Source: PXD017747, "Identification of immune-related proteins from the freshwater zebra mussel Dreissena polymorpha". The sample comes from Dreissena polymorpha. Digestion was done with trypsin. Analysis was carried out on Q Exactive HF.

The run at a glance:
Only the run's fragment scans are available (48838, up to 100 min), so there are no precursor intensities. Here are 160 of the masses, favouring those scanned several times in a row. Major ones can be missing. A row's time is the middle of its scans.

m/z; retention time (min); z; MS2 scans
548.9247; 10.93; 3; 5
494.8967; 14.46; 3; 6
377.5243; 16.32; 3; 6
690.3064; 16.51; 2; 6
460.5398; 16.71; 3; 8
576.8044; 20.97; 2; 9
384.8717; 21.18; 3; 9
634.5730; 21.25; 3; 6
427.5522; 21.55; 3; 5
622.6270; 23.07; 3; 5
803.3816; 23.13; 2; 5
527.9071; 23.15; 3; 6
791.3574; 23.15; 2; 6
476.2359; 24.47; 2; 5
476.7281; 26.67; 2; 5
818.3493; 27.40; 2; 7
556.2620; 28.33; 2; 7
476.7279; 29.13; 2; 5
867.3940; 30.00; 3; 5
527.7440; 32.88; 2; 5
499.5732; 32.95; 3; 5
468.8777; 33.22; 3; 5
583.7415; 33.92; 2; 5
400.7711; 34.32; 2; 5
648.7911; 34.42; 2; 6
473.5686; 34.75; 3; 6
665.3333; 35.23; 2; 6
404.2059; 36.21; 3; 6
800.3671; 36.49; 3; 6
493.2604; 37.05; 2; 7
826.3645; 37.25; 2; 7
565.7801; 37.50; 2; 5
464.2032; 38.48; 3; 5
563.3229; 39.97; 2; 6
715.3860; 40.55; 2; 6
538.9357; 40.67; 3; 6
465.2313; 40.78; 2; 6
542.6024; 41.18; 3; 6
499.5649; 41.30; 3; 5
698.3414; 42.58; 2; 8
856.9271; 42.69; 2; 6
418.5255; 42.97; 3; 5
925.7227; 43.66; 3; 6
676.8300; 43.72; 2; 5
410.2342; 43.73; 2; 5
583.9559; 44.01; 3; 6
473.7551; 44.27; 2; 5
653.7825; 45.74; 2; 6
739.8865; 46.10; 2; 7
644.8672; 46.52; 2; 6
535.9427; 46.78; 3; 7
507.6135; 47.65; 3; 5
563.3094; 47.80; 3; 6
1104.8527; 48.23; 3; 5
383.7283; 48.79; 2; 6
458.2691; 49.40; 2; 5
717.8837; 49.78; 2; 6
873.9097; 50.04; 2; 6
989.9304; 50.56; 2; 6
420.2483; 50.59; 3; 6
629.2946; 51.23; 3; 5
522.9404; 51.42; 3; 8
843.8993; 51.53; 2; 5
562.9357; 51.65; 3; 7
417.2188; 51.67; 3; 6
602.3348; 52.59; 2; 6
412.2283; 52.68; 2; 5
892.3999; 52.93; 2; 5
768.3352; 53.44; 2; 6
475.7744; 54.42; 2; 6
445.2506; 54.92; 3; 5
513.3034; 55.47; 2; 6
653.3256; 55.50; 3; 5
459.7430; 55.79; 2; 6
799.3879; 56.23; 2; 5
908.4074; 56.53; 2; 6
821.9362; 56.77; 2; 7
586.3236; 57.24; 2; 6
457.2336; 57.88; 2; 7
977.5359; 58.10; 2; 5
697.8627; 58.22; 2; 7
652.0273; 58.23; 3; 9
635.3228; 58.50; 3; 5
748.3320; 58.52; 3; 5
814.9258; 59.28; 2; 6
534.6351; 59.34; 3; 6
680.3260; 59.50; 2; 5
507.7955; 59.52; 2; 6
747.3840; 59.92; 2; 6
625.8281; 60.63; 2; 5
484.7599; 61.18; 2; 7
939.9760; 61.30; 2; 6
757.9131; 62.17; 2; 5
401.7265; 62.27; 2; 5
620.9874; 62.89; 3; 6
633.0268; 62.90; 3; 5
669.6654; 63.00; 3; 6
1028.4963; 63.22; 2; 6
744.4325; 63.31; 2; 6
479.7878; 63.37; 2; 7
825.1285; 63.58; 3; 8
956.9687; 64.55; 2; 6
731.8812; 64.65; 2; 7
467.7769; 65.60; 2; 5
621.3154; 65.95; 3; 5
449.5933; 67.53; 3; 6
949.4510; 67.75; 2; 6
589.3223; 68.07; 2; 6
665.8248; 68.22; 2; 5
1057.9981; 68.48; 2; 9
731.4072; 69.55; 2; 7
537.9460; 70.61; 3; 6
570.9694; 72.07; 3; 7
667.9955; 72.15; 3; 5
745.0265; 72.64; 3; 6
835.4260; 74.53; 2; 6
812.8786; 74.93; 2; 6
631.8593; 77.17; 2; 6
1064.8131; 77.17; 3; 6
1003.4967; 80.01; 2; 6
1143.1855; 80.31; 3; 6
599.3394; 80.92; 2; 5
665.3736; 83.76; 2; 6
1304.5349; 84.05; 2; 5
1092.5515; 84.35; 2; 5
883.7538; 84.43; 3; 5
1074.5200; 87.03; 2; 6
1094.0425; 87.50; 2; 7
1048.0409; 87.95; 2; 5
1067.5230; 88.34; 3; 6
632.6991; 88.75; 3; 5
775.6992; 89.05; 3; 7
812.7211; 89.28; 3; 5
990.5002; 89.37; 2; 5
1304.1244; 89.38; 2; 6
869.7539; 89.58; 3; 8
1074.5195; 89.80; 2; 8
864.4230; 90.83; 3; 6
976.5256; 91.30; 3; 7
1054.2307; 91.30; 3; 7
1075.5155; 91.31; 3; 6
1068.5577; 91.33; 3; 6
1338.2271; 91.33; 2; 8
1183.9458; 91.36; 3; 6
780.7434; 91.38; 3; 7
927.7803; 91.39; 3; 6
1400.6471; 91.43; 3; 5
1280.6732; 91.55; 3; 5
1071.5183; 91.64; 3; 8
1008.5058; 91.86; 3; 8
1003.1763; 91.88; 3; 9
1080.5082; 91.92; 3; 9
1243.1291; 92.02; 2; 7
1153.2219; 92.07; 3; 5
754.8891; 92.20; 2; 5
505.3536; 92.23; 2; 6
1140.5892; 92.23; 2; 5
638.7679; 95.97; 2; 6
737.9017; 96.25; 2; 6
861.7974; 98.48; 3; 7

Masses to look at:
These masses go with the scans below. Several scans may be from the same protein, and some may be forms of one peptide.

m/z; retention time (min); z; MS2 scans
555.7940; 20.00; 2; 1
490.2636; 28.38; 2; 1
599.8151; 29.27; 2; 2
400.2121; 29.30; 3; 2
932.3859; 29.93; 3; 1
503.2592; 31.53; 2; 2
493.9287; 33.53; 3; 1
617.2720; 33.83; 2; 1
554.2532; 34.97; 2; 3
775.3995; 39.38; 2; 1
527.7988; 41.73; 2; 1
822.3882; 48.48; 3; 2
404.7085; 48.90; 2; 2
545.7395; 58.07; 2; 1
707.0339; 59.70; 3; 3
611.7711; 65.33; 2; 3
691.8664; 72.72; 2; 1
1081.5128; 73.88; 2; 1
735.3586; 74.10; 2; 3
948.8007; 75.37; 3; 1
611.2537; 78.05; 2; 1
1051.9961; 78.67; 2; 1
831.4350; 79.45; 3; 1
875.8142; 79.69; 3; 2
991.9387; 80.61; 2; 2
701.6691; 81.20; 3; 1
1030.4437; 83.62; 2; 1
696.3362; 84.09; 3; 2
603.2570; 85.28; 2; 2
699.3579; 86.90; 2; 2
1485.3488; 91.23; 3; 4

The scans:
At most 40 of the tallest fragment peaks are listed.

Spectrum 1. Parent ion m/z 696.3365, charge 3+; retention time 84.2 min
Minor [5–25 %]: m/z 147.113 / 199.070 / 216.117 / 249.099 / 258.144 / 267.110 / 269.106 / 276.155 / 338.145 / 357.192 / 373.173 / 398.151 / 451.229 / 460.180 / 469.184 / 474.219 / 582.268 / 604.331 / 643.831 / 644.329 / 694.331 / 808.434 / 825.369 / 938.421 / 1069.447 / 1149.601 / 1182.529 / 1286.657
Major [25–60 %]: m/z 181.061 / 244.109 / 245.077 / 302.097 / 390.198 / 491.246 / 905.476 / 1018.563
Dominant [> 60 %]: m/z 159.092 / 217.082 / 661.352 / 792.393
Matched peaks:
m/z 147.113: y1
m/z 159.092: immonium W
m/z 217.082: a2
m/z 244.109: int(GW)
m/z 245.077: b2
m/z 249.099: int(EH-H2O)
m/z 258.144: y2-H2O
m/z 267.110: int(EH)
m/z 269.106: int(HM)
m/z 276.155: y2
m/z 302.097: b3
m/z 338.145: int(AEH)
m/z 357.192: int(GWL)
m/z 373.173: y3-NH3
m/z 390.198: y3
m/z 398.151: int(EHM)
m/z 451.229: int(LAEH)
m/z 469.184: int(AEHM)
m/z 474.219: y4-NH3
m/z 491.246: y4
m/z 604.331: y5
m/z 643.831: y11 2+
m/z 644.329: y6-NH3
m/z 661.352: y6
m/z 792.393: y7
m/z 905.476: y8
m/z 1018.563: y9
m/z 1069.447: b9
m/z 1149.601: y10
m/z 1182.529: b10
m/z 1286.657: y11
Rank 1: DEGWLAEHMLIMGLTNEK (confidence 99%)
Protein: phosphoenolpyruvate carboxykinase (GTP) (DPMN_174514, A0A9D4E6I1)

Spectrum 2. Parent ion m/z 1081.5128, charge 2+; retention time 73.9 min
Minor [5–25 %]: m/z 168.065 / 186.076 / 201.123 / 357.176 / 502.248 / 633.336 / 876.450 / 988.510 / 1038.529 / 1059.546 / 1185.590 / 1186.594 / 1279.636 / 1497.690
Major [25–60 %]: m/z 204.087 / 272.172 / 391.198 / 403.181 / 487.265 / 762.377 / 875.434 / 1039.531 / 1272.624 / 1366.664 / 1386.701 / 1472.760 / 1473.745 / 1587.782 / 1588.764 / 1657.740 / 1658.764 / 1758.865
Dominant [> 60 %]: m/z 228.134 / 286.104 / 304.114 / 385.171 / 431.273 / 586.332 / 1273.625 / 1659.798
Matched peaks: -
Rank 1: unidentified

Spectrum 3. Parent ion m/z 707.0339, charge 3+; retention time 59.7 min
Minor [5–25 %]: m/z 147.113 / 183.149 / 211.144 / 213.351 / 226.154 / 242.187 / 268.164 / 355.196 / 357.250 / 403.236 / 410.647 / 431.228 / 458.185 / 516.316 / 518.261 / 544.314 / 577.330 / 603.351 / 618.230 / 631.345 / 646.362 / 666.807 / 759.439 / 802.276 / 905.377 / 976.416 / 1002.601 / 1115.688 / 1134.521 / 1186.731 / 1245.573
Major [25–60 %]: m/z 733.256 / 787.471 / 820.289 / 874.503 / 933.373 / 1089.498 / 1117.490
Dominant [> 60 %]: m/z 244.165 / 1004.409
Matched peaks:
m/z 147.113: y1
m/z 183.149: int(PI-CO)
m/z 211.144: int(PI)
m/z 226.154: y2-H2O
m/z 242.187: int(IK)
m/z 244.165: y2
m/z 268.164: int(PIG)
m/z 355.196: int(SPIG)
m/z 357.250: y3
m/z 410.647: b7 2+
m/z 431.228: int(PIGY)
m/z 458.185: b8-H2O 2+
m/z 544.314: int(PIGYL)
m/z 577.330: y5
m/z 618.230: b5
m/z 666.807: b12 2+
m/z 733.256: b6
m/z 787.471: y7
m/z 802.276: b7-H2O
m/z 820.289: b7
m/z 874.503: y8
m/z 905.377: a8
m/z 933.373: b8
m/z 976.416: a9
m/z 1002.601: y9
m/z 1004.409: b9
m/z 1089.498: a10
m/z 1115.688: y10
m/z 1117.490: b10
Rank 1: RC[+57.0215]EGDDSIAIKSPIGYLPK (confidence 99%)
Protein: phosphoenolpyruvate carboxykinase (GTP) (DPMN_174514, A0A9D4E6I1)

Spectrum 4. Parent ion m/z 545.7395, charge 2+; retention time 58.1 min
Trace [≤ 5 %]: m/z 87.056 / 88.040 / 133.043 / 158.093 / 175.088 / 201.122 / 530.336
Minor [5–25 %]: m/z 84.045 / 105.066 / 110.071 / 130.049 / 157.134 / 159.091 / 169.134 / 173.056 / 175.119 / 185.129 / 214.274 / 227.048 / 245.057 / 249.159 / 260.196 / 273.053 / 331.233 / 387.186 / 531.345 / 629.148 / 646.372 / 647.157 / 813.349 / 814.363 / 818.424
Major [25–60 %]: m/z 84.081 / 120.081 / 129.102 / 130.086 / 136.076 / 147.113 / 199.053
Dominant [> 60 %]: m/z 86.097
Matched peaks:
m/z 84.045: immonium E-H2O
m/z 84.081: immonium K-NH3
m/z 86.097: immonium L/I
m/z 88.040: immonium D
m/z 129.102: y1-H2O
m/z 130.086: y1-NH3
m/z 147.113: y1
m/z 157.134: int(IA-CO)
m/z 173.056: int(GD)
m/z 185.129: int(IA)
m/z 201.122: int(SI)
m/z 245.057: a2
m/z 260.196: y2
m/z 273.053: b2
m/z 331.233: y3
m/z 387.186: int(DSIA)
m/z 531.345: y5
m/z 629.148: b6-H2O
m/z 646.372: y6
m/z 647.157: b6
m/z 818.424: y8
Rank 1: C[+39.9949]EGDDSIAIK (confidence 75%)
Protein: phosphoenolpyruvate carboxykinase (GTP) (DPMN_174514, A0A9D4E6I1), if the peptide is right

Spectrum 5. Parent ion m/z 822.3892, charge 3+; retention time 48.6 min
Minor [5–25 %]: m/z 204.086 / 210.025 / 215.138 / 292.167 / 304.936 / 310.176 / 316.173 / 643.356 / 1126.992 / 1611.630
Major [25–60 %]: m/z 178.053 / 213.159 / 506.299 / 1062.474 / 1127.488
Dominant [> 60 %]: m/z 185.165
Matched peaks:
m/z 185.165: a2
m/z 213.159: b2
m/z 292.167: y2-H2O
m/z 310.176: y2
m/z 506.299: y4
m/z 643.356: y5
m/z 1062.474: y18 2+
m/z 1126.992: y19 2+
m/z 1127.488: y19 2+ 13C
Rank 1: VLEAATEEERETSDFDHPVYK (confidence 90%)
Protein: Tetratricopeptide SHNi-TPR domain-containing protein (DPMN_192605, A0A9D3Y3S3)

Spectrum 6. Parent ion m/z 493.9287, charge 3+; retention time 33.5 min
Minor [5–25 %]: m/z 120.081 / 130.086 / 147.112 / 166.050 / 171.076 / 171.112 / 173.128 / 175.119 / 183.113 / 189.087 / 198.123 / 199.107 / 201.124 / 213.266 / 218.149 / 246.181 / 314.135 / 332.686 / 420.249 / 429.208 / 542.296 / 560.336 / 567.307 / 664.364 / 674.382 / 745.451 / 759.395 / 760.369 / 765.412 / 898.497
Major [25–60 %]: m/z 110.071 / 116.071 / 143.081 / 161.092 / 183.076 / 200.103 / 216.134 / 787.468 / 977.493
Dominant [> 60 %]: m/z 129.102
Matched peaks:
m/z 120.081: immonium F
m/z 129.102: y1-H2O
m/z 130.086: y1-NH3
m/z 147.112: y1
m/z 161.092: a2
m/z 171.076: b2-H2O
m/z 189.087: b2
m/z 201.124: y2-NH3
m/z 218.149: y2
m/z 314.135: int(PDT)
m/z 332.686: y6 2+
m/z 420.249: y4
m/z 567.307: y5
m/z 664.364: y6
m/z 765.412: y7
m/z 977.493: y9
Rank 1: STVSKPDTPFTTAK (confidence 99%)
Protein: Peptidyl-prolyl cis-trans isomerase (DPMN_174275, A0A9D4E4F8)

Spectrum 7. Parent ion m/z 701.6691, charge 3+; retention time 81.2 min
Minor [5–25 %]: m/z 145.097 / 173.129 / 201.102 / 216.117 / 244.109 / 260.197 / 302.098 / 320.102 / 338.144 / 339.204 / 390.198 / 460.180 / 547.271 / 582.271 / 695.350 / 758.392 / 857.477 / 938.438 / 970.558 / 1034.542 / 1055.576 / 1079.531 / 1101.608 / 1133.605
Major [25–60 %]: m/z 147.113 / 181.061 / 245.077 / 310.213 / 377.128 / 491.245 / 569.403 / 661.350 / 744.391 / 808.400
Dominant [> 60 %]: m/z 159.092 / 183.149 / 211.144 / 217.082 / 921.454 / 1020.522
Compared with scan 1, this peptide measures about 16.00 Da heavier. The peaks in common include that scan's b2, b3, y1, y3, y4 and y6.
Matched peaks:
m/z 147.113: y1
m/z 159.092: immonium W
m/z 217.082: a2
m/z 245.077: b2
m/z 302.098: b3
m/z 338.144: int(AEH)
m/z 390.198: y3
m/z 491.245: y4
m/z 661.350: y6
m/z 744.391: y7-CH4SO
m/z 857.477: y8-CH4SO
m/z 970.558: y9-CH4SO
Rank 1: DEGWLAEHMLIM[+15.9949]GLTNEK (confidence 99%)
Protein: phosphoenolpyruvate carboxykinase (GTP) (DPMN_174514, A0A9D4E6I1)
Apparently also in the isolation window: TAPIVYGMYFLK, 2+, precursor 701.88. Ions: y2 260.197, y6 758.392, y7 921.454, y8 1020.522, y9 1133.605

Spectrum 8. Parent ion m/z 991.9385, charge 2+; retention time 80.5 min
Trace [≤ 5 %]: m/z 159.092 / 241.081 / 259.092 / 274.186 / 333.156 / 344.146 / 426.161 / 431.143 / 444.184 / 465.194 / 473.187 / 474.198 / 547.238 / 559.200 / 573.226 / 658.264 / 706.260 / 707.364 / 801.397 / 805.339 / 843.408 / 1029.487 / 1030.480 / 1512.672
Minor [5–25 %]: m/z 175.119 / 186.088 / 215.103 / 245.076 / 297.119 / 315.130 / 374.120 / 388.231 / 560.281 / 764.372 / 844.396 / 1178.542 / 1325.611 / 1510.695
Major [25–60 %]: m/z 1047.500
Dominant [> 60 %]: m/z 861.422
Matched peaks:
m/z 159.092: immonium W
m/z 175.119: y1
m/z 186.088: int(GQ)
m/z 215.103: b2
m/z 241.081: int(EE-H2O)
m/z 245.076: int(DE)
m/z 259.092: int(EE)
m/z 274.186: y2
m/z 297.119: int(EGQ-H2O)
m/z 315.130: int(EGQ)
m/z 333.156: int(GQF)
m/z 344.146: b3
m/z 374.120: int(DEE)
m/z 388.231: y3
m/z 431.143: int(DEEG)
m/z 465.194: int(FMW)
m/z 473.187: b4
m/z 474.198: int(PGFGD)
m/z 560.281: y5
m/z 658.264: b6
m/z 764.372: y7
m/z 805.339: b7
m/z 843.408: y8-H2O
m/z 844.396: y8-NH3
m/z 861.422: y8
m/z 1029.487: y9-H2O
m/z 1030.480: y9-NH3
m/z 1047.500: y9
m/z 1178.542: y10
m/z 1325.611: y11
m/z 1510.695: y13
Rank 1: VDEEGQFMWPGFGDNVR (confidence 99%)
Protein: phosphoenolpyruvate carboxykinase (GTP) (DPMN_174514, A0A9D4E6I1)

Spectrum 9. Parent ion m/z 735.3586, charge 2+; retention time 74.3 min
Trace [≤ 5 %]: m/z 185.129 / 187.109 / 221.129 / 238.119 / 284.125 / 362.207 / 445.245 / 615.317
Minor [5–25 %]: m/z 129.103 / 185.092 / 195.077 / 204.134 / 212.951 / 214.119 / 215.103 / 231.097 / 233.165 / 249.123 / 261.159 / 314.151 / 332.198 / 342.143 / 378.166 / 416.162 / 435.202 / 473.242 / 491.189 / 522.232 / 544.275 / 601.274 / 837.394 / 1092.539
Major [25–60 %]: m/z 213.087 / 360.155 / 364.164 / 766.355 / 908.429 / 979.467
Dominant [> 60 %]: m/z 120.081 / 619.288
Matched peaks:
m/z 120.081: immonium F
m/z 129.103: y1-H2O
m/z 185.092: int(PS)
m/z 185.129: int(LA)
m/z 187.109: y2-NH3
m/z 204.134: y2
m/z 213.087: b2-H2O
m/z 214.119: int(AAA)
m/z 221.129: int(TF-CO)
m/z 231.097: b2
m/z 233.165: int(FL-CO)
m/z 249.123: int(TF)
m/z 261.159: int(FL)
m/z 332.198: int(FLA)
m/z 360.155: b3-H2O
m/z 362.207: int(TFL)
m/z 364.164: y3
m/z 378.166: b3
m/z 416.162: int(PSAC[+57.0215])
m/z 435.202: y4
m/z 473.242: b4-H2O
m/z 522.232: y5
m/z 544.275: b5-H2O
m/z 601.274: y6-H2O
m/z 615.317: b6-H2O
m/z 619.288: y6
m/z 766.355: y7
m/z 837.394: y8
m/z 908.429: y9
m/z 979.467: y10
Rank 1: ETFLAAAFPSAC[+57.0215]GK (confidence 99%)
Protein: phosphoenolpyruvate carboxykinase (GTP) (DPMN_174514, A0A9D4E6I1)

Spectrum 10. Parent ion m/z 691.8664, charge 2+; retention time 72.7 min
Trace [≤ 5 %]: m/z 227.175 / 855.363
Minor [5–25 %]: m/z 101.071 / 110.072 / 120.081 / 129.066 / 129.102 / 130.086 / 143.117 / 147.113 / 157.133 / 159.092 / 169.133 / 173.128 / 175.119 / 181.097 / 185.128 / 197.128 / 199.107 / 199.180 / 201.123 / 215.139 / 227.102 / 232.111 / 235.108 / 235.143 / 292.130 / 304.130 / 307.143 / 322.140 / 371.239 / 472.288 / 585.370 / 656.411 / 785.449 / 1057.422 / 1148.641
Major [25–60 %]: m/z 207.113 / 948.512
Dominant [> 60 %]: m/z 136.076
Matched peaks:
m/z 136.076: immonium Y
m/z 157.133: int(AL-CO)
m/z 169.133: int(PV-CO)
m/z 173.128: int(SL-CO)
m/z 175.119: y1
m/z 181.097: int(TP-H2O)
m/z 185.128: int(AL)
m/z 197.128: int(PV)
m/z 199.107: int(TP)
m/z 201.123: int(SL)
m/z 207.113: a2
m/z 215.139: int(LT)
m/z 235.108: b2
m/z 304.130: b3-H2O
m/z 322.140: b3
m/z 371.239: y3
m/z 472.288: y4
m/z 585.370: y5
m/z 656.411: y6
m/z 785.449: y7
m/z 948.512: y8
m/z 1148.641: y10
Rank 1: YASLYEALTPVR (confidence 99%)
Protein: Uncharacterized protein (DPMN_104686, A0A9D4HDK9)

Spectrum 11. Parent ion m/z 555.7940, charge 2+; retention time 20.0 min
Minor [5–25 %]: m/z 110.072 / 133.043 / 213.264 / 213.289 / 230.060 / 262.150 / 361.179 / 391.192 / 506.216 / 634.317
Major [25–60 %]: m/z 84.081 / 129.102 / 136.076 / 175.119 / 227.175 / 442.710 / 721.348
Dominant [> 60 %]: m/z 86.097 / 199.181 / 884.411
Matched peaks:
m/z 84.081: immonium K-NH3
m/z 86.097: immonium L/I
m/z 136.076: immonium Y
m/z 175.119: y1
m/z 199.181: a2
m/z 227.175: b2
m/z 262.150: y2
m/z 361.179: y6 2+
m/z 391.192: y3
m/z 442.710: y7 2+
m/z 506.216: y4
m/z 634.317: y5
m/z 721.348: y6
m/z 884.411: y7
Rank 1: LIYSKDESR (confidence 99%)
Protein: Tetratricopeptide SHNi-TPR domain-containing protein (DPMN_192605, A0A9D3Y3S3)

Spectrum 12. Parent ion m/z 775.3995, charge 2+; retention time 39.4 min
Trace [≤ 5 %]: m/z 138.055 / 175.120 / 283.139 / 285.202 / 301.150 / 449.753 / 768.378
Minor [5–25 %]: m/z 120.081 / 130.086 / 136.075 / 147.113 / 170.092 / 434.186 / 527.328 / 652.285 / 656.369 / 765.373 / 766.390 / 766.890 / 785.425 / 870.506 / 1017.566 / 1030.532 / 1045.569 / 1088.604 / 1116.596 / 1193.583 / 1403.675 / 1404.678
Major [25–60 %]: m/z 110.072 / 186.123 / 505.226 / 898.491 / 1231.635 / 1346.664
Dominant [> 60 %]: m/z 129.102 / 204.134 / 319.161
Matched peaks:
m/z 120.081: immonium F
m/z 129.102: y1-H2O
m/z 130.086: y1-NH3
m/z 147.113: y1
m/z 186.123: y2-H2O
m/z 204.134: y2
m/z 285.202: b2
m/z 301.150: y3-H2O
m/z 319.161: y3
m/z 434.186: y4
m/z 449.753: b7 2+
m/z 505.226: y5
m/z 527.328: b4
m/z 652.285: y6
m/z 656.369: b5
m/z 765.373: y7
m/z 766.390: precursor-H2O 2+
m/z 766.890: precursor-NH3 2+
m/z 768.378: b6-NH3
m/z 785.425: b6
m/z 870.506: a7
m/z 898.491: b7
m/z 1017.566: a8
m/z 1045.569: b8
m/z 1088.604: a9
m/z 1116.596: b9
m/z 1231.635: b10
m/z 1346.664: b11
m/z 1403.675: b12
m/z 1404.678: y12-NH3
Rank 1: KRIEEELFADDGK (confidence 99%)
Protein: phosphoenolpyruvate carboxykinase (GTP) (DPMN_174514, A0A9D4E6I1)

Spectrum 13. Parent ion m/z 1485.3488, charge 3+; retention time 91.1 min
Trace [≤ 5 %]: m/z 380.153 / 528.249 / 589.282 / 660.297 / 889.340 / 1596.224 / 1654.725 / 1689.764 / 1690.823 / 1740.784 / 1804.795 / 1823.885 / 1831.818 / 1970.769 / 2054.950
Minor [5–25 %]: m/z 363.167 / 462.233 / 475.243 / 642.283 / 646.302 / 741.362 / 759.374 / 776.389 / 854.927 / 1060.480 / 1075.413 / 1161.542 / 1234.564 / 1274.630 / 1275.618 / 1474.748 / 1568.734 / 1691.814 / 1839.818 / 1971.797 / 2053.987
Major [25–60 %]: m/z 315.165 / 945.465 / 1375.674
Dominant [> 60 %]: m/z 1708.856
Matched peaks:
m/z 315.165: b3
m/z 363.167: int(FTN)
m/z 462.233: b4
m/z 475.243: y3
m/z 589.282: y4
m/z 646.302: y5
m/z 660.297: b6-NH3
m/z 759.374: b7-NH3
m/z 776.389: b7
m/z 854.927: y14 2+
m/z 945.465: y7
m/z 1060.480: y8
m/z 1161.542: y9
m/z 1234.564: y21 2+
m/z 1274.630: y10
m/z 1375.674: y11
m/z 1474.748: y12
m/z 1596.224: y27 2+
m/z 1654.725: b16-NH3
m/z 1690.823: y14-H2O
m/z 1691.814: y14-NH3
m/z 1708.856: y14
m/z 1823.885: y15
m/z 1839.818: y32 2+
m/z 2053.987: y17
Rank 1: NSIFTNVAETADGGFFWEGLEDETDPHVTITDWLGNNWR (confidence 90%)
Protein: phosphoenolpyruvate carboxykinase (GTP) (DPMN_174514, A0A9D4E6I1)

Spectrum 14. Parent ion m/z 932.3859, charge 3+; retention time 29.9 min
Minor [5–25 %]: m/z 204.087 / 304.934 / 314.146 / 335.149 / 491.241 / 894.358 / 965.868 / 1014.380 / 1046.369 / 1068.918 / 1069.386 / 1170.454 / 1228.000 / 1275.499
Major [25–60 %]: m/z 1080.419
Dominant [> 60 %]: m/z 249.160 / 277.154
Matched peaks: -
Rank 1: not identified

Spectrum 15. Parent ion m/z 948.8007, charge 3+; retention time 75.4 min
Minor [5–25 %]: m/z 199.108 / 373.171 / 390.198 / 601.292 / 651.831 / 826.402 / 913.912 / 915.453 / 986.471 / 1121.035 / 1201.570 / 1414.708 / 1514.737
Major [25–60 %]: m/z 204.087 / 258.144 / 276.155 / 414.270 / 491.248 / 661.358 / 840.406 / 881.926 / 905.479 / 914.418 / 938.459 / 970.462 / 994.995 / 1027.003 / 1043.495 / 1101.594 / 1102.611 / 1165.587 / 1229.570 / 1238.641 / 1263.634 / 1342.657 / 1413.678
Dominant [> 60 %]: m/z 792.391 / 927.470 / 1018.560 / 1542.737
Compared with scan 7, the neutral mass is about 741.39 Da heavier. The peaks in common include scan 7's y3 and y4. Shifted by that mass: scan 7's b2 to 986.471 (b9 here), b3 to 1043.495 (b10 here).
Matched peaks:
m/z 258.144: y2-H2O
m/z 276.155: y2
m/z 373.171: y3-NH3
m/z 390.198: y3
m/z 491.248: y4
m/z 651.831: y11 2+
m/z 792.391: y7
m/z 840.406: b15 2+
m/z 905.479: y8
m/z 913.912: b16 2+
m/z 914.418: b16 2+ 13C
m/z 927.470: precursor-CH4SO 3+
m/z 970.462: b17 2+
m/z 986.471: b9
m/z 1018.560: y9
m/z 1027.003: b18 2+
m/z 1043.495: b10
m/z 1101.594: y10-CH4SO
m/z 1121.035: b20 2+
m/z 1165.587: y10
m/z 1229.570: b11
m/z 1342.657: b12
m/z 1514.737: a14
m/z 1542.737: b14
Rank 1: IAGC[+57.0215]IARDEGWLAEHM[+15.9949]LIMGLTNEK (confidence 99%)
Protein: phosphoenolpyruvate carboxykinase (GTP) (DPMN_174514, A0A9D4E6I1)

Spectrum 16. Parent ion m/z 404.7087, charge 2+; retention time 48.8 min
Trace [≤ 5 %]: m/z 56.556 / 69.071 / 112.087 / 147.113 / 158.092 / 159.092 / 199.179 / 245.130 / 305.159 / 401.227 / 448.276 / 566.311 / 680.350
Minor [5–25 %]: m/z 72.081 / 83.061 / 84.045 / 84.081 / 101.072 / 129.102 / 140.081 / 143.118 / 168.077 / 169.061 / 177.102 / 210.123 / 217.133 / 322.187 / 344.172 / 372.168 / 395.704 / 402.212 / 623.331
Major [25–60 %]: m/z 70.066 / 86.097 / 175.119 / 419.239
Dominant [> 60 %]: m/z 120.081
Matched peaks:
m/z 70.066: immonium P
m/z 84.045: immonium Q-NH3
m/z 101.072: a1
m/z 112.087: immonium R-NH3
m/z 120.081: immonium F
m/z 158.092: a2
m/z 168.077: b2-H2O
m/z 169.061: b2-NH3
m/z 175.119: y1
m/z 217.133: int(FP-CO)
m/z 245.130: int(FP)
m/z 305.159: y2-NH3
m/z 322.187: y2
m/z 372.168: b4-H2O
m/z 395.704: precursor-H2O 2+
m/z 401.227: y3-H2O
m/z 402.212: y3-NH3
m/z 419.239: y3
m/z 566.311: y4
m/z 623.331: y5
m/z 680.350: y6
Rank 1: QGGFPFR (confidence 99%)
Protein: Galectin (DPMN_127219, A0A9D4H1M0)

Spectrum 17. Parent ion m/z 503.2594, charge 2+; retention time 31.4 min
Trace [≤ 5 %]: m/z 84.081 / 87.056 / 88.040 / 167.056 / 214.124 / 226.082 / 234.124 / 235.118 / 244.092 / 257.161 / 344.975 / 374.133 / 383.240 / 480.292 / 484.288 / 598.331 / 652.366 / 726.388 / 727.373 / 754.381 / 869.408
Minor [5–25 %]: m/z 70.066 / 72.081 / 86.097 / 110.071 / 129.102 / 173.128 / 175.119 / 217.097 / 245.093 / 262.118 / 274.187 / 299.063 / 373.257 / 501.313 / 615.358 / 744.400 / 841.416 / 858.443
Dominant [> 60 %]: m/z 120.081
Matched peaks:
m/z 72.081: immonium V
m/z 87.056: immonium N
m/z 120.081: immonium F
m/z 175.119: y1
m/z 226.082: int(NE-H2O)
m/z 234.124: a2
m/z 244.092: int(NE)
m/z 245.093: b2-NH3
m/z 257.161: y2-NH3
m/z 262.118: b2
m/z 274.187: y2
m/z 373.257: y3
m/z 374.133: b3-NH3
m/z 484.288: y4-NH3
m/z 501.313: y4
m/z 598.331: y5-NH3
m/z 615.358: y5
m/z 726.388: y6-H2O
m/z 727.373: y6-NH3
m/z 744.400: y6
m/z 841.416: y7-NH3
m/z 858.443: y7
Rank 1: FNENQVVR (confidence 99%)
Protein: Galectin (DPMN_127219, A0A9D4H1M0)

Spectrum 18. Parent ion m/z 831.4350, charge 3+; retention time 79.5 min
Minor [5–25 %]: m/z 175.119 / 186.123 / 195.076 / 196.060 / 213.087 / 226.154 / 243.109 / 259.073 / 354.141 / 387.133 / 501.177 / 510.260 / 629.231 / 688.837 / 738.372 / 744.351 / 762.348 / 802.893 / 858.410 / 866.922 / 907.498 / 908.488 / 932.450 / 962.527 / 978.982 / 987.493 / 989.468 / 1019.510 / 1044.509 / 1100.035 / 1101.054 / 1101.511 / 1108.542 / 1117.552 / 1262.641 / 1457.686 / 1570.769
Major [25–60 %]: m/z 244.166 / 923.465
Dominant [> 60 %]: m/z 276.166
Matched peaks:
m/z 186.123: b2
m/z 226.154: y2-H2O
m/z 244.166: y2
m/z 762.348: b7
m/z 932.450: b9
m/z 962.527: y8
m/z 989.468: b10
m/z 1117.552: b11
m/z 1262.641: y10
Rank 1: KGSINM[+15.9949]DGLGKINWEELFSLPK (confidence 90%)
Protein: phosphoenolpyruvate carboxykinase (GTP) (DPMN_174514, A0A9D4E6I1)

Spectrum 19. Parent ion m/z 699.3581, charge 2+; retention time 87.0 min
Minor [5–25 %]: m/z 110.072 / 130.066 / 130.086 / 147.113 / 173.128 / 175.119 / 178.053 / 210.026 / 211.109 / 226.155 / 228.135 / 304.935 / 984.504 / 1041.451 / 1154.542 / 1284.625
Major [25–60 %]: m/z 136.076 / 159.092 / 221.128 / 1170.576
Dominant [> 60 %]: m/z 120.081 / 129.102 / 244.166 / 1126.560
Matched peaks:
m/z 120.081: immonium F
m/z 129.102: y1-H2O
m/z 130.086: y1-NH3
m/z 147.113: y1
m/z 159.092: immonium W
m/z 211.109: b2-NH3
m/z 226.155: y2-H2O
m/z 228.135: b2
m/z 244.166: y2
m/z 984.504: y8
m/z 1041.451: b8
m/z 1126.560: a9
m/z 1154.542: b9
m/z 1170.576: y9
m/z 1284.625: y10
Rank 1: INWEELFSLPK + a sodium ion in place of a proton (+21.982 Da) (site open) (confidence 90%)
Protein: phosphoenolpyruvate carboxykinase (GTP) (DPMN_174514, A0A9D4E6I1)

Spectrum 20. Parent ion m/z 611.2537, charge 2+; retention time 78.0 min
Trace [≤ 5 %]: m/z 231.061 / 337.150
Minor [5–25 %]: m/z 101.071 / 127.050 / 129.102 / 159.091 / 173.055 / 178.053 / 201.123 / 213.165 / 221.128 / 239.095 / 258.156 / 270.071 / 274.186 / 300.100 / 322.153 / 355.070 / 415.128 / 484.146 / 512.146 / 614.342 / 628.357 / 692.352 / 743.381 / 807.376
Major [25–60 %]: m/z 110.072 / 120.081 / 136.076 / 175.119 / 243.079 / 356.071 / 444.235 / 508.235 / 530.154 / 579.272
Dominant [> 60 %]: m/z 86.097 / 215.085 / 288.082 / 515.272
Matched peaks:
m/z 86.097: immonium L/I
m/z 159.091: immonium W
m/z 173.055: int(GD)
m/z 175.119: y1
m/z 215.085: a2
m/z 231.061: int(DD)
m/z 243.079: b2
m/z 258.156: y2-CH4SO
m/z 288.082: int(GDD)
m/z 300.100: b3
m/z 322.153: y2
m/z 415.128: b4
m/z 444.235: y3-CH4SO
m/z 508.235: y3
m/z 512.146: b5-H2O
m/z 515.272: y4-CH4SO
m/z 530.154: b5
m/z 579.272: y4
m/z 628.357: y5-CH4SO
m/z 692.352: y5
m/z 743.381: y6-CH4SO
m/z 807.376: y6
Rank 1: C[+39.9949]VGDDIAWM[+15.9949]R (confidence 70%)
Protein: phosphoenolpyruvate carboxykinase (GTP) (DPMN_174514, A0A9D4E6I1), if the peptide is right

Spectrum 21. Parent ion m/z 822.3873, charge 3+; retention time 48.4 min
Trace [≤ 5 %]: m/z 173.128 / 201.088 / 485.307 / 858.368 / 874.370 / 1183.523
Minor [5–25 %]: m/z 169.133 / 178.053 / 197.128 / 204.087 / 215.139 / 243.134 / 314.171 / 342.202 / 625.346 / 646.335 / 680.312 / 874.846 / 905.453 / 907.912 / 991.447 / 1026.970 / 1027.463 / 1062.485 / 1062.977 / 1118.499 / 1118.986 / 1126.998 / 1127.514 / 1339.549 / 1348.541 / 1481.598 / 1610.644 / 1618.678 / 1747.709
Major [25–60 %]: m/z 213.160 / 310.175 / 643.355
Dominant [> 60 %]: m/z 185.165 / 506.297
Same precursor as scan 5 and at about the same time. Recurring here: that scan's b2, y2, y4, y5, y18 2+ and y19 2+.
Matched peaks:
m/z 169.133: int(PV-CO)
m/z 185.165: a2
m/z 197.128: int(PV)
m/z 201.088: int(EA)
m/z 213.160: b2
m/z 215.139: int(LE-CO)
m/z 243.134: int(LE)
m/z 310.175: y2
m/z 314.171: int(LEA)
m/z 342.202: b3
m/z 506.297: y4
m/z 643.355: y5
m/z 905.453: y7
m/z 991.447: y16 2+
m/z 1026.970: y17 2+
m/z 1027.463: y17 2+ 13C
m/z 1062.485: y18 2+
m/z 1118.499: y19-NH3 2+
m/z 1126.998: y19 2+
Rank 1: VLEAATEEERETSDFDHPVYK (confidence 90%)
Protein: Tetratricopeptide SHNi-TPR domain-containing protein (DPMN_192605, A0A9D3Y3S3)

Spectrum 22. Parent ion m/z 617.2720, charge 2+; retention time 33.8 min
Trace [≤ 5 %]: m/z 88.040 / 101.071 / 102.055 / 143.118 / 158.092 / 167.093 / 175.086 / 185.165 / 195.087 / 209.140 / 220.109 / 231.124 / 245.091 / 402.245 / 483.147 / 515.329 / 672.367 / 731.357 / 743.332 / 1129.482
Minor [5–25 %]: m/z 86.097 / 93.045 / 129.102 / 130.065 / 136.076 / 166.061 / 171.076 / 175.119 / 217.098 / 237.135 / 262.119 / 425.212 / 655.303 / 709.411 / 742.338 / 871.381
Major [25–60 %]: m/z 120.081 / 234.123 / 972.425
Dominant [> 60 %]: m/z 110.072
Matched peaks:
m/z 102.055: immonium E
m/z 120.081: immonium F
m/z 136.076: immonium Y
m/z 158.092: y1-NH3
m/z 175.119: y1
m/z 234.123: a2
m/z 245.091: b2-NH3
m/z 262.119: b2
m/z 425.212: y3
m/z 655.303: y5
m/z 742.338: y6
m/z 871.381: y7
m/z 972.425: y8
Rank 1: NFTESTESYR (confidence 99%)
Protein: Tetratricopeptide SHNi-TPR domain-containing protein (DPMN_192605, A0A9D3Y3S3)

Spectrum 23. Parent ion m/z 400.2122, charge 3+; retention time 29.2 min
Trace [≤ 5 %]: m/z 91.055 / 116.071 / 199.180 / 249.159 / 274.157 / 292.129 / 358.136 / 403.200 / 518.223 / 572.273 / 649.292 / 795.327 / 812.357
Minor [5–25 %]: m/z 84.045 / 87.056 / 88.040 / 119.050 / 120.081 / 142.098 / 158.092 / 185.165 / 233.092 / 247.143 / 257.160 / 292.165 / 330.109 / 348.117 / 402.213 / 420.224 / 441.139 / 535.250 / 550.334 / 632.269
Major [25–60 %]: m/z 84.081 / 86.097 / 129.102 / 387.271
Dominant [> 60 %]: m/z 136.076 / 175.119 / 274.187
Matched peaks:
m/z 84.045: immonium Q-NH3
m/z 84.081: immonium K-NH3
m/z 86.097: immonium L/I
m/z 87.056: immonium N
m/z 88.040: immonium D
m/z 136.076: immonium Y
m/z 158.092: y1-NH3
m/z 175.119: y1
m/z 257.160: y2-NH3
m/z 274.157: b2-H2O
m/z 274.187: y2
m/z 292.129: int(YQ)
m/z 292.165: b2
m/z 358.136: int(QDN)
m/z 387.271: y3
m/z 402.213: b3-H2O
m/z 403.200: b3-NH3
m/z 420.224: b3
m/z 518.223: b4-NH3
m/z 535.250: b4
m/z 550.334: y4
m/z 632.269: b5-NH3
m/z 649.292: b5
m/z 795.327: b6-NH3
m/z 812.357: b6
Rank 1: KYQDNYIVR (confidence 99%)
Protein: phosphoenolpyruvate carboxykinase (GTP) (DPMN_174514, A0A9D4E6I1)

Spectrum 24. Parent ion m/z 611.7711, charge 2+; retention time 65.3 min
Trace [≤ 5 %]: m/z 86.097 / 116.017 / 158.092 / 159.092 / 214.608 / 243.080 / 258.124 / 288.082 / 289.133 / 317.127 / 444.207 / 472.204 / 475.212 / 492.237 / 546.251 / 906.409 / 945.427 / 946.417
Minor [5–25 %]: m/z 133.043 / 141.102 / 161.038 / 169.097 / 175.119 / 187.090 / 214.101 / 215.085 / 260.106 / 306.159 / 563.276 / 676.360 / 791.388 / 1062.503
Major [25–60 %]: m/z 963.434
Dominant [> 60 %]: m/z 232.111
Matched peaks:
m/z 86.097: immonium L/I
m/z 133.043: a1
m/z 158.092: y1-NH3
m/z 159.092: immonium W
m/z 175.119: y1
m/z 232.111: a2
m/z 258.124: int(AW)
m/z 260.106: b2
m/z 288.082: int(GDD)
m/z 289.133: a3
m/z 306.159: y2
m/z 317.127: b3
m/z 475.212: y3-NH3
m/z 492.237: y3
m/z 546.251: y4-NH3
m/z 563.276: y4
m/z 676.360: y5
m/z 791.388: y6
m/z 906.409: y7
m/z 945.427: y8-H2O
m/z 946.417: y8-NH3
m/z 963.434: y8
m/z 1062.503: y9
Rank 1: C[+57.0215]VGDDIAWMR (confidence 99%)
Protein: phosphoenolpyruvate carboxykinase (GTP) (DPMN_174514, A0A9D4E6I1)

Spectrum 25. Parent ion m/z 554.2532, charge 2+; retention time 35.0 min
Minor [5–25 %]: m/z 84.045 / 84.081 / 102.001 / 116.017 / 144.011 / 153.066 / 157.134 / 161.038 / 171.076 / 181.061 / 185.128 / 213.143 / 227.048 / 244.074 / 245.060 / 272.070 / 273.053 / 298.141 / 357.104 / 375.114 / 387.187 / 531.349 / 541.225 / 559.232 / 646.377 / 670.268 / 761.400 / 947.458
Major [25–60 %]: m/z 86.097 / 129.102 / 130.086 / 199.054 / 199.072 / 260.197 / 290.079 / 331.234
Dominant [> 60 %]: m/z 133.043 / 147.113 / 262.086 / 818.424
Matched peaks:
m/z 84.045: immonium E-H2O
m/z 84.081: immonium K-NH3
m/z 86.097: immonium L/I
m/z 129.102: y1-H2O
m/z 130.086: y1-NH3
m/z 133.043: a1
m/z 147.113: y1
m/z 157.134: int(IA-CO)
m/z 185.128: int(IA)
m/z 260.197: y2
m/z 262.086: a2
m/z 272.070: b2-H2O
m/z 290.079: b2
m/z 331.234: y3
m/z 375.114: int(GDDS)
m/z 387.187: int(DSIA)
m/z 531.349: y5
m/z 646.377: y6
m/z 761.400: y7
m/z 818.424: y8
Rank 1: C[+57.0215]EGDDSIAIK (confidence 99%)
Protein: phosphoenolpyruvate carboxykinase (GTP) (DPMN_174514, A0A9D4E6I1)

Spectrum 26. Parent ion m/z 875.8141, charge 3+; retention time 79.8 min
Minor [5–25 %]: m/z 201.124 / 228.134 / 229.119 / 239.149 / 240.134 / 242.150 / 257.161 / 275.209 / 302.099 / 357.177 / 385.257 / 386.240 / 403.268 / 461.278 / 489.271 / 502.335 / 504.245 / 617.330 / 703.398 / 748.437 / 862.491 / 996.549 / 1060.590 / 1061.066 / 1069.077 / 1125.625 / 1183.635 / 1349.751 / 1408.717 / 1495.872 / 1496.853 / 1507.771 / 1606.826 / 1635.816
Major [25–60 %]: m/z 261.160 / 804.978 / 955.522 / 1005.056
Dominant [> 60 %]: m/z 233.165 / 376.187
Matched peaks:
m/z 201.124: int(LD-CO)
m/z 228.134: int(QV)
m/z 229.119: int(LD)
m/z 233.165: a2
m/z 242.150: int(LQ)
m/z 257.161: int(QK)
m/z 261.160: b2
m/z 275.209: y2
m/z 302.099: int(GED)
m/z 357.177: int(DLQ)
m/z 376.187: b3
m/z 385.257: y3-H2O
m/z 386.240: y3-NH3
m/z 403.268: y3
m/z 461.278: a4
m/z 489.271: b4
m/z 502.335: y4
m/z 617.330: b5
m/z 748.437: y13 2+
m/z 804.978: y14 2+
m/z 862.491: y15 2+
m/z 955.522: y17 2+
m/z 996.549: y18-NH3 2+
m/z 1005.056: y18 2+
m/z 1069.077: y19 2+
m/z 1125.625: y20 2+
m/z 1408.717: b13-H2O
m/z 1495.872: y13
Rank 1: FLDLQVGEDLPQAIRDELAVQKK (confidence 99%)
Protein: phosphoenolpyruvate carboxykinase (GTP) (DPMN_174514, A0A9D4E6I1)

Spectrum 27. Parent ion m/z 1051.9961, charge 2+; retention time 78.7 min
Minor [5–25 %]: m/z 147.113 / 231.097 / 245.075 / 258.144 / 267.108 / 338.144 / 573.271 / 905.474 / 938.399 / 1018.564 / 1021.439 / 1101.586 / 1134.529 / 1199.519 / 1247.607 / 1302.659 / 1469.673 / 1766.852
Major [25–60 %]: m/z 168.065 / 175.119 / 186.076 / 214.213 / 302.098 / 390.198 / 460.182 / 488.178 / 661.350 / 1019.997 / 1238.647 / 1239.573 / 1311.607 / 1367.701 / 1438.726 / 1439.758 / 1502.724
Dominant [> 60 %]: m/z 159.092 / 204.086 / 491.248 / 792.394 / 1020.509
Same neutral mass as scan 7, in a different charge state, but 3 min earlier. A modification may sit on another residue here, which would move the fragments between the two sites. Shared peaks include that scan's b2, b3, y1, y3, y4 and y6.
Matched peaks:
m/z 147.113: y1
m/z 159.092: immonium W
m/z 245.075: b2
m/z 258.144: y2-H2O
m/z 267.108: int(EH)
m/z 302.098: b3
m/z 338.144: int(AEH)
m/z 390.198: y3
m/z 460.182: a4
m/z 488.178: b4
m/z 491.248: y4
m/z 661.350: y6
m/z 792.394: y7
m/z 905.474: y8
m/z 938.399: b8
m/z 1018.564: y9
m/z 1019.997: precursor-CH4SO 2+
m/z 1021.439: b9-CH4SO
m/z 1134.529: b10-CH4SO
m/z 1247.607: b11-CH4SO
m/z 1302.659: y11
m/z 1311.607: b11
m/z 1367.701: y12-CH4SO
m/z 1438.726: y13-CH4SO
m/z 1502.724: y13
Rank 1: DEGWLAEHM[+15.9949]LIMGLTNEK (confidence 99%)
Protein: phosphoenolpyruvate carboxykinase (GTP) (DPMN_174514, A0A9D4E6I1)

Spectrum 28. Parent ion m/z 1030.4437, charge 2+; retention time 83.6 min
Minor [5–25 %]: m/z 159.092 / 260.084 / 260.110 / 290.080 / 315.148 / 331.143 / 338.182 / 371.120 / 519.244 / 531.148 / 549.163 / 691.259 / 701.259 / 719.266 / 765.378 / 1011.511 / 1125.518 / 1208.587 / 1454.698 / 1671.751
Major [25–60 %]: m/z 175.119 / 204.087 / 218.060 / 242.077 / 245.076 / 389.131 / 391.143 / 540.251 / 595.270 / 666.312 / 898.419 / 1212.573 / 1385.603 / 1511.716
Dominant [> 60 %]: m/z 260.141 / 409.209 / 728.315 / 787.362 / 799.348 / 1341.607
Matched peaks:
m/z 218.060: int(C[+57.0215]G)
m/z 242.077: b3-H2O
m/z 245.076: int(DE)
m/z 260.084: b3
m/z 260.141: int(MK)
m/z 290.080: int(EC[+57.0215])
m/z 331.143: int(C[+57.0215]GI)
m/z 371.120: b4-H2O
m/z 389.131: b4
m/z 409.209: y3
m/z 531.148: b5-H2O
m/z 540.251: y4
m/z 549.163: b5
m/z 701.259: b7-H2O
m/z 719.266: b7
m/z 728.315: y6
m/z 799.348: y7
m/z 898.419: y8
m/z 1011.511: y9
m/z 1212.573: y11
m/z 1341.607: y12
m/z 1454.698: y13
m/z 1511.716: y14
m/z 1671.751: y15
Rank 1: GSDEC[+57.0215]GIESNIVAGMMKFD (confidence 99%)
Protein: Cathepsin B-like cysteine proteinase (DPMN_021154, A0A9D4SAV5)

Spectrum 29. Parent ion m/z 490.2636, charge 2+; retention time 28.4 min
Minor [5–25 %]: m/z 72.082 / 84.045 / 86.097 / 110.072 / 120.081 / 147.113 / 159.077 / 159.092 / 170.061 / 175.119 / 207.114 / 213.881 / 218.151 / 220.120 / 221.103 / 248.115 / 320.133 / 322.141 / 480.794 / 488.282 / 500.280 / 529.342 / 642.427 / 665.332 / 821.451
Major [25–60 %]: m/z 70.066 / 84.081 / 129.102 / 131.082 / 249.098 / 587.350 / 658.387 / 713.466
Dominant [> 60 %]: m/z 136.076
Matched peaks:
m/z 72.082: immonium V
m/z 84.081: immonium K-NH3
m/z 129.102: y1-H2O
m/z 131.082: a2
m/z 136.076: immonium Y
m/z 147.113: y1
m/z 159.077: b2
m/z 218.151: y2
m/z 322.141: b3
m/z 488.282: y5
m/z 587.350: y6
m/z 658.387: y7
m/z 821.451: y8
Rank 1: SAYAVNGVAK (confidence 99%)
Protein: Cathepsin B-like cysteine proteinase (DPMN_021154, A0A9D4SAV5)

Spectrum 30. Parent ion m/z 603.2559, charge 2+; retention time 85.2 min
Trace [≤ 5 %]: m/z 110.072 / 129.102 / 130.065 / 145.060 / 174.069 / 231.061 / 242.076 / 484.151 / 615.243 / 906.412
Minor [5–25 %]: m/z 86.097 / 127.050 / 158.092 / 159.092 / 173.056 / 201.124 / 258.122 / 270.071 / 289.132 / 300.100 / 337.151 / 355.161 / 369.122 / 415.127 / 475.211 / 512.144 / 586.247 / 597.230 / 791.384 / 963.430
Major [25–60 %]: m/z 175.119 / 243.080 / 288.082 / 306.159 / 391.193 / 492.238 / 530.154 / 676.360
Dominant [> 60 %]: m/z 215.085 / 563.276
Compared with scan 24, this peptide measures about 17.03 Da lighter. The peaks in common include scan 24's y1, y2, y3, y4, y5, y6, y7 and y8. Moved by the same mass: that scan's b2 to 243.080, b3 to 300.100.
Matched peaks:
m/z 86.097: immonium L/I
m/z 145.060: int(GD-CO)
m/z 158.092: y1-NH3
m/z 159.092: immonium W
m/z 173.056: int(GD)
m/z 175.119: y1
m/z 215.085: a2
m/z 231.061: int(DD)
m/z 243.080: b2
m/z 258.122: int(AW)
m/z 288.082: int(GDD)
m/z 289.132: y2-NH3
m/z 300.100: b3
m/z 306.159: y2
m/z 415.127: b4
m/z 475.211: y3-NH3
m/z 492.238: y3
m/z 512.144: b5-H2O
m/z 530.154: b5
m/z 563.276: y4
m/z 676.360: y5
m/z 791.384: y6
m/z 906.412: y7
m/z 963.430: y8
Rank 1: C[+39.9949]VGDDIAWMR (confidence 75%)
Protein: phosphoenolpyruvate carboxykinase (GTP) (DPMN_174514, A0A9D4E6I1), if the peptide is right

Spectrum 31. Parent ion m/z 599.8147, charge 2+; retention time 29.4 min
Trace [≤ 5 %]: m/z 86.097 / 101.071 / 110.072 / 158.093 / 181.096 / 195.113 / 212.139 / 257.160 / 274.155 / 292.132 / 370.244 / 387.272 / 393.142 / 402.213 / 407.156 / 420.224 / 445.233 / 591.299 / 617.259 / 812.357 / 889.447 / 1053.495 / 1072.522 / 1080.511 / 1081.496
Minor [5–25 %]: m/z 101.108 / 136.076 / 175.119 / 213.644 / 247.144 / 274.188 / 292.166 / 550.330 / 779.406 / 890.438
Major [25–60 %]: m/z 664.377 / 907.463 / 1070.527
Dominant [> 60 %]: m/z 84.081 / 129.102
Same neutral mass as scan 23, in a different charge state and at about the same time. Shared peaks include that scan's b2, b3, b6, y1, y2, y3 and y4.
Matched peaks:
m/z 84.081: immonium K-NH3
m/z 86.097: immonium L/I
m/z 101.071: immonium Q
m/z 101.108: a1
m/z 136.076: immonium Y
m/z 158.093: y1-NH3
m/z 175.119: y1
m/z 257.160: y2-NH3
m/z 274.155: b2-H2O
m/z 274.188: y2
m/z 292.132: int(YQ)
m/z 292.166: b2
m/z 370.244: y3-NH3
m/z 387.272: y3
m/z 393.142: int(DNY)
m/z 402.213: b3-H2O
m/z 407.156: int(YQD)
m/z 420.224: b3
m/z 445.233: y7-H2O 2+
m/z 550.330: y4
m/z 591.299: precursor-NH3 2+
m/z 664.377: y5
m/z 779.406: y6
m/z 812.357: b6
m/z 889.447: y7-H2O
m/z 890.438: y7-NH3
m/z 907.463: y7
m/z 1053.495: y8-NH3
m/z 1070.527: y8
Rank 1: KYQDNYIVR (confidence 99%)
Protein: phosphoenolpyruvate carboxykinase (GTP) (DPMN_174514, A0A9D4E6I1)

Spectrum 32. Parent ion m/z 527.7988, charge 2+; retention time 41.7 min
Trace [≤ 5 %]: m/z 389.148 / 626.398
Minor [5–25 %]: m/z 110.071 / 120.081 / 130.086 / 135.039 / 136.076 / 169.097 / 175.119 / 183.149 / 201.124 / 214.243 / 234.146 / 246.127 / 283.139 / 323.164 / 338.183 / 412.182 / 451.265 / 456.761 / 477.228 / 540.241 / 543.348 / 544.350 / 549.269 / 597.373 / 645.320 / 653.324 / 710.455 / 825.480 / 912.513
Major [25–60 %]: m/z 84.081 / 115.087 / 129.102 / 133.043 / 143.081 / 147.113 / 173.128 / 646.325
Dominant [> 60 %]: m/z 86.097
Matched peaks:
m/z 84.081: immonium K-NH3
m/z 86.097: immonium L/I
m/z 110.071: immonium H
m/z 115.087: a2
m/z 129.102: y1-H2O
m/z 130.086: y1-NH3
m/z 143.081: b2
m/z 147.113: y1
m/z 173.128: int(IS-CO)
m/z 201.124: int(IS)
m/z 338.183: int(ISH)
m/z 451.265: int(ISHL)
m/z 456.761: y8 2+
m/z 597.373: y5
m/z 710.455: y6
m/z 825.480: y7
m/z 912.513: y8
Rank 1: AASDISHLIK (confidence 99%)
Protein: Tetratricopeptide SHNi-TPR domain-containing protein (DPMN_192605, A0A9D3Y3S3)

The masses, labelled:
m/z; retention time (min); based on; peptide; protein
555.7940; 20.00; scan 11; LIYSKDESR; Tetratricopeptide SHNi-TPR domain-containing protein (A0A9D3Y3S3)
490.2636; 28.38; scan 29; SAYAVNGVAK; Cathepsin B-like cysteine proteinase (A0A9D4SAV5)
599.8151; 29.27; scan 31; KYQDNYIVR; phosphoenolpyruvate carboxykinase (GTP) (A0A9D4E6I1)
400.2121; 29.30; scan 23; KYQDNYIVR; phosphoenolpyruvate carboxykinase (GTP) (A0A9D4E6I1)
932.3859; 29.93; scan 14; unlabelled; -
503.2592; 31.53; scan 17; FNENQVVR; Galectin (A0A9D4H1M0)
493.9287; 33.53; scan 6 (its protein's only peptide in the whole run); STVSKPDTPFTTAK; Peptidyl-prolyl cis-trans isomerase (A0A9D4E4F8) (rests on one peptide)
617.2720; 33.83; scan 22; NFTESTESYR; Tetratricopeptide SHNi-TPR domain-containing protein (A0A9D3Y3S3)
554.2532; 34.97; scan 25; C[+57.0215]EGDDSIAIK; phosphoenolpyruvate carboxykinase (GTP) (A0A9D4E6I1)
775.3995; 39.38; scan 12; KRIEEELFADDGK; phosphoenolpyruvate carboxykinase (GTP) (A0A9D4E6I1)
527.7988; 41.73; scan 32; AASDISHLIK; Tetratricopeptide SHNi-TPR domain-containing protein (A0A9D3Y3S3)
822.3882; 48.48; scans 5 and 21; VLEAATEEERETSDFDHPVYK; Tetratricopeptide SHNi-TPR domain-containing protein (A0A9D3Y3S3)
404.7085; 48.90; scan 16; QGGFPFR; Galectin (A0A9D4H1M0)
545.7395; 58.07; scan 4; C[+39.9949]EGDDSIAIK (uncertain); phosphoenolpyruvate carboxykinase (GTP) (A0A9D4E6I1), if the peptide is right
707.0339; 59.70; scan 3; RC[+57.0215]EGDDSIAIKSPIGYLPK; phosphoenolpyruvate carboxykinase (GTP) (A0A9D4E6I1)
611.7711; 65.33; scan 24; C[+57.0215]VGDDIAWMR; phosphoenolpyruvate carboxykinase (GTP) (A0A9D4E6I1)
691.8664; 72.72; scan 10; YASLYEALTPVR; Uncharacterized protein (A0A9D4HDK9)
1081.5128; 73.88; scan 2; unlabelled; -
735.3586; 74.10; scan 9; ETFLAAAFPSAC[+57.0215]GK; phosphoenolpyruvate carboxykinase (GTP) (A0A9D4E6I1)
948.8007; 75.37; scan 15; IAGC[+57.0215]IARDEGWLAEHM[+15.9949]LIMGLTNEK; phosphoenolpyruvate carboxykinase (GTP) (A0A9D4E6I1)
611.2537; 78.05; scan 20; C[+39.9949]VGDDIAWM[+15.9949]R (uncertain); phosphoenolpyruvate carboxykinase (GTP) (A0A9D4E6I1), if the peptide is right
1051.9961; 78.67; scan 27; DEGWLAEHM[+15.9949]LIMGLTNEK; phosphoenolpyruvate carboxykinase (GTP) (A0A9D4E6I1)
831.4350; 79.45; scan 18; KGSINM[+15.9949]DGLGKINWEELFSLPK; phosphoenolpyruvate carboxykinase (GTP) (A0A9D4E6I1)
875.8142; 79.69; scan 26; FLDLQVGEDLPQAIRDELAVQKK; phosphoenolpyruvate carboxykinase (GTP) (A0A9D4E6I1)
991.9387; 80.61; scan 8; VDEEGQFMWPGFGDNVR; phosphoenolpyruvate carboxykinase (GTP) (A0A9D4E6I1)
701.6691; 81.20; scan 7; DEGWLAEHMLIM[+15.9949]GLTNEK; phosphoenolpyruvate carboxykinase (GTP) (A0A9D4E6I1)
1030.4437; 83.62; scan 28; GSDEC[+57.0215]GIESNIVAGMMKFD; Cathepsin B-like cysteine proteinase (A0A9D4SAV5)
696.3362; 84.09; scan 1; DEGWLAEHMLIMGLTNEK; phosphoenolpyruvate carboxykinase (GTP) (A0A9D4E6I1)
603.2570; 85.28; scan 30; C[+39.9949]VGDDIAWMR (uncertain); phosphoenolpyruvate carboxykinase (GTP) (A0A9D4E6I1), if the peptide is right
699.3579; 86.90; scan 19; INWEELFSLPK plus a sodium ion in place of a proton (+21.982 Da), site not determined; phosphoenolpyruvate carboxykinase (GTP) (A0A9D4E6I1)
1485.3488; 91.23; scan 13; NSIFTNVAETADGGFFWEGLEDETDPHVTITDWLGNNWR; phosphoenolpyruvate carboxykinase (GTP) (A0A9D4E6I1)

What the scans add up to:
- Scans 1, 3, 7, 8, 9, 12, 13, 15, 18, 19, 23, 24, 25, 26, 27 and 31: 13 peptides of phosphoenolpyruvate carboxykinase (GTP) (DPMN_174514, A0A9D4E6I1). These scans cover residues 89-97, 270-294, 298-311, 328-337, 375-413, 539-555, 563-603 and 616-650 of its 650 residues. Scans 4, 20 and 30 may belong here too.
- Scans 5, 11, 21, 22 and 32: 4 peptides of Tetratricopeptide SHNi-TPR domain-containing protein (DPMN_192605, A0A9D3Y3S3). These scans cover residues 424-432, 496-505, 521-541 and 607-616 of its 663 residues.
- Scans 16 and 17: 2 peptides of Galectin (DPMN_127219, A0A9D4H1M0). These scans cover residues 214-221 and 235-241 of its 351 residues.
- Scans 28 and 29: 2 peptides of Cathepsin B-like cysteine proteinase (DPMN_021154, A0A9D4SAV5). These scans cover residues 232-241 and 318-336 of its 336 residues.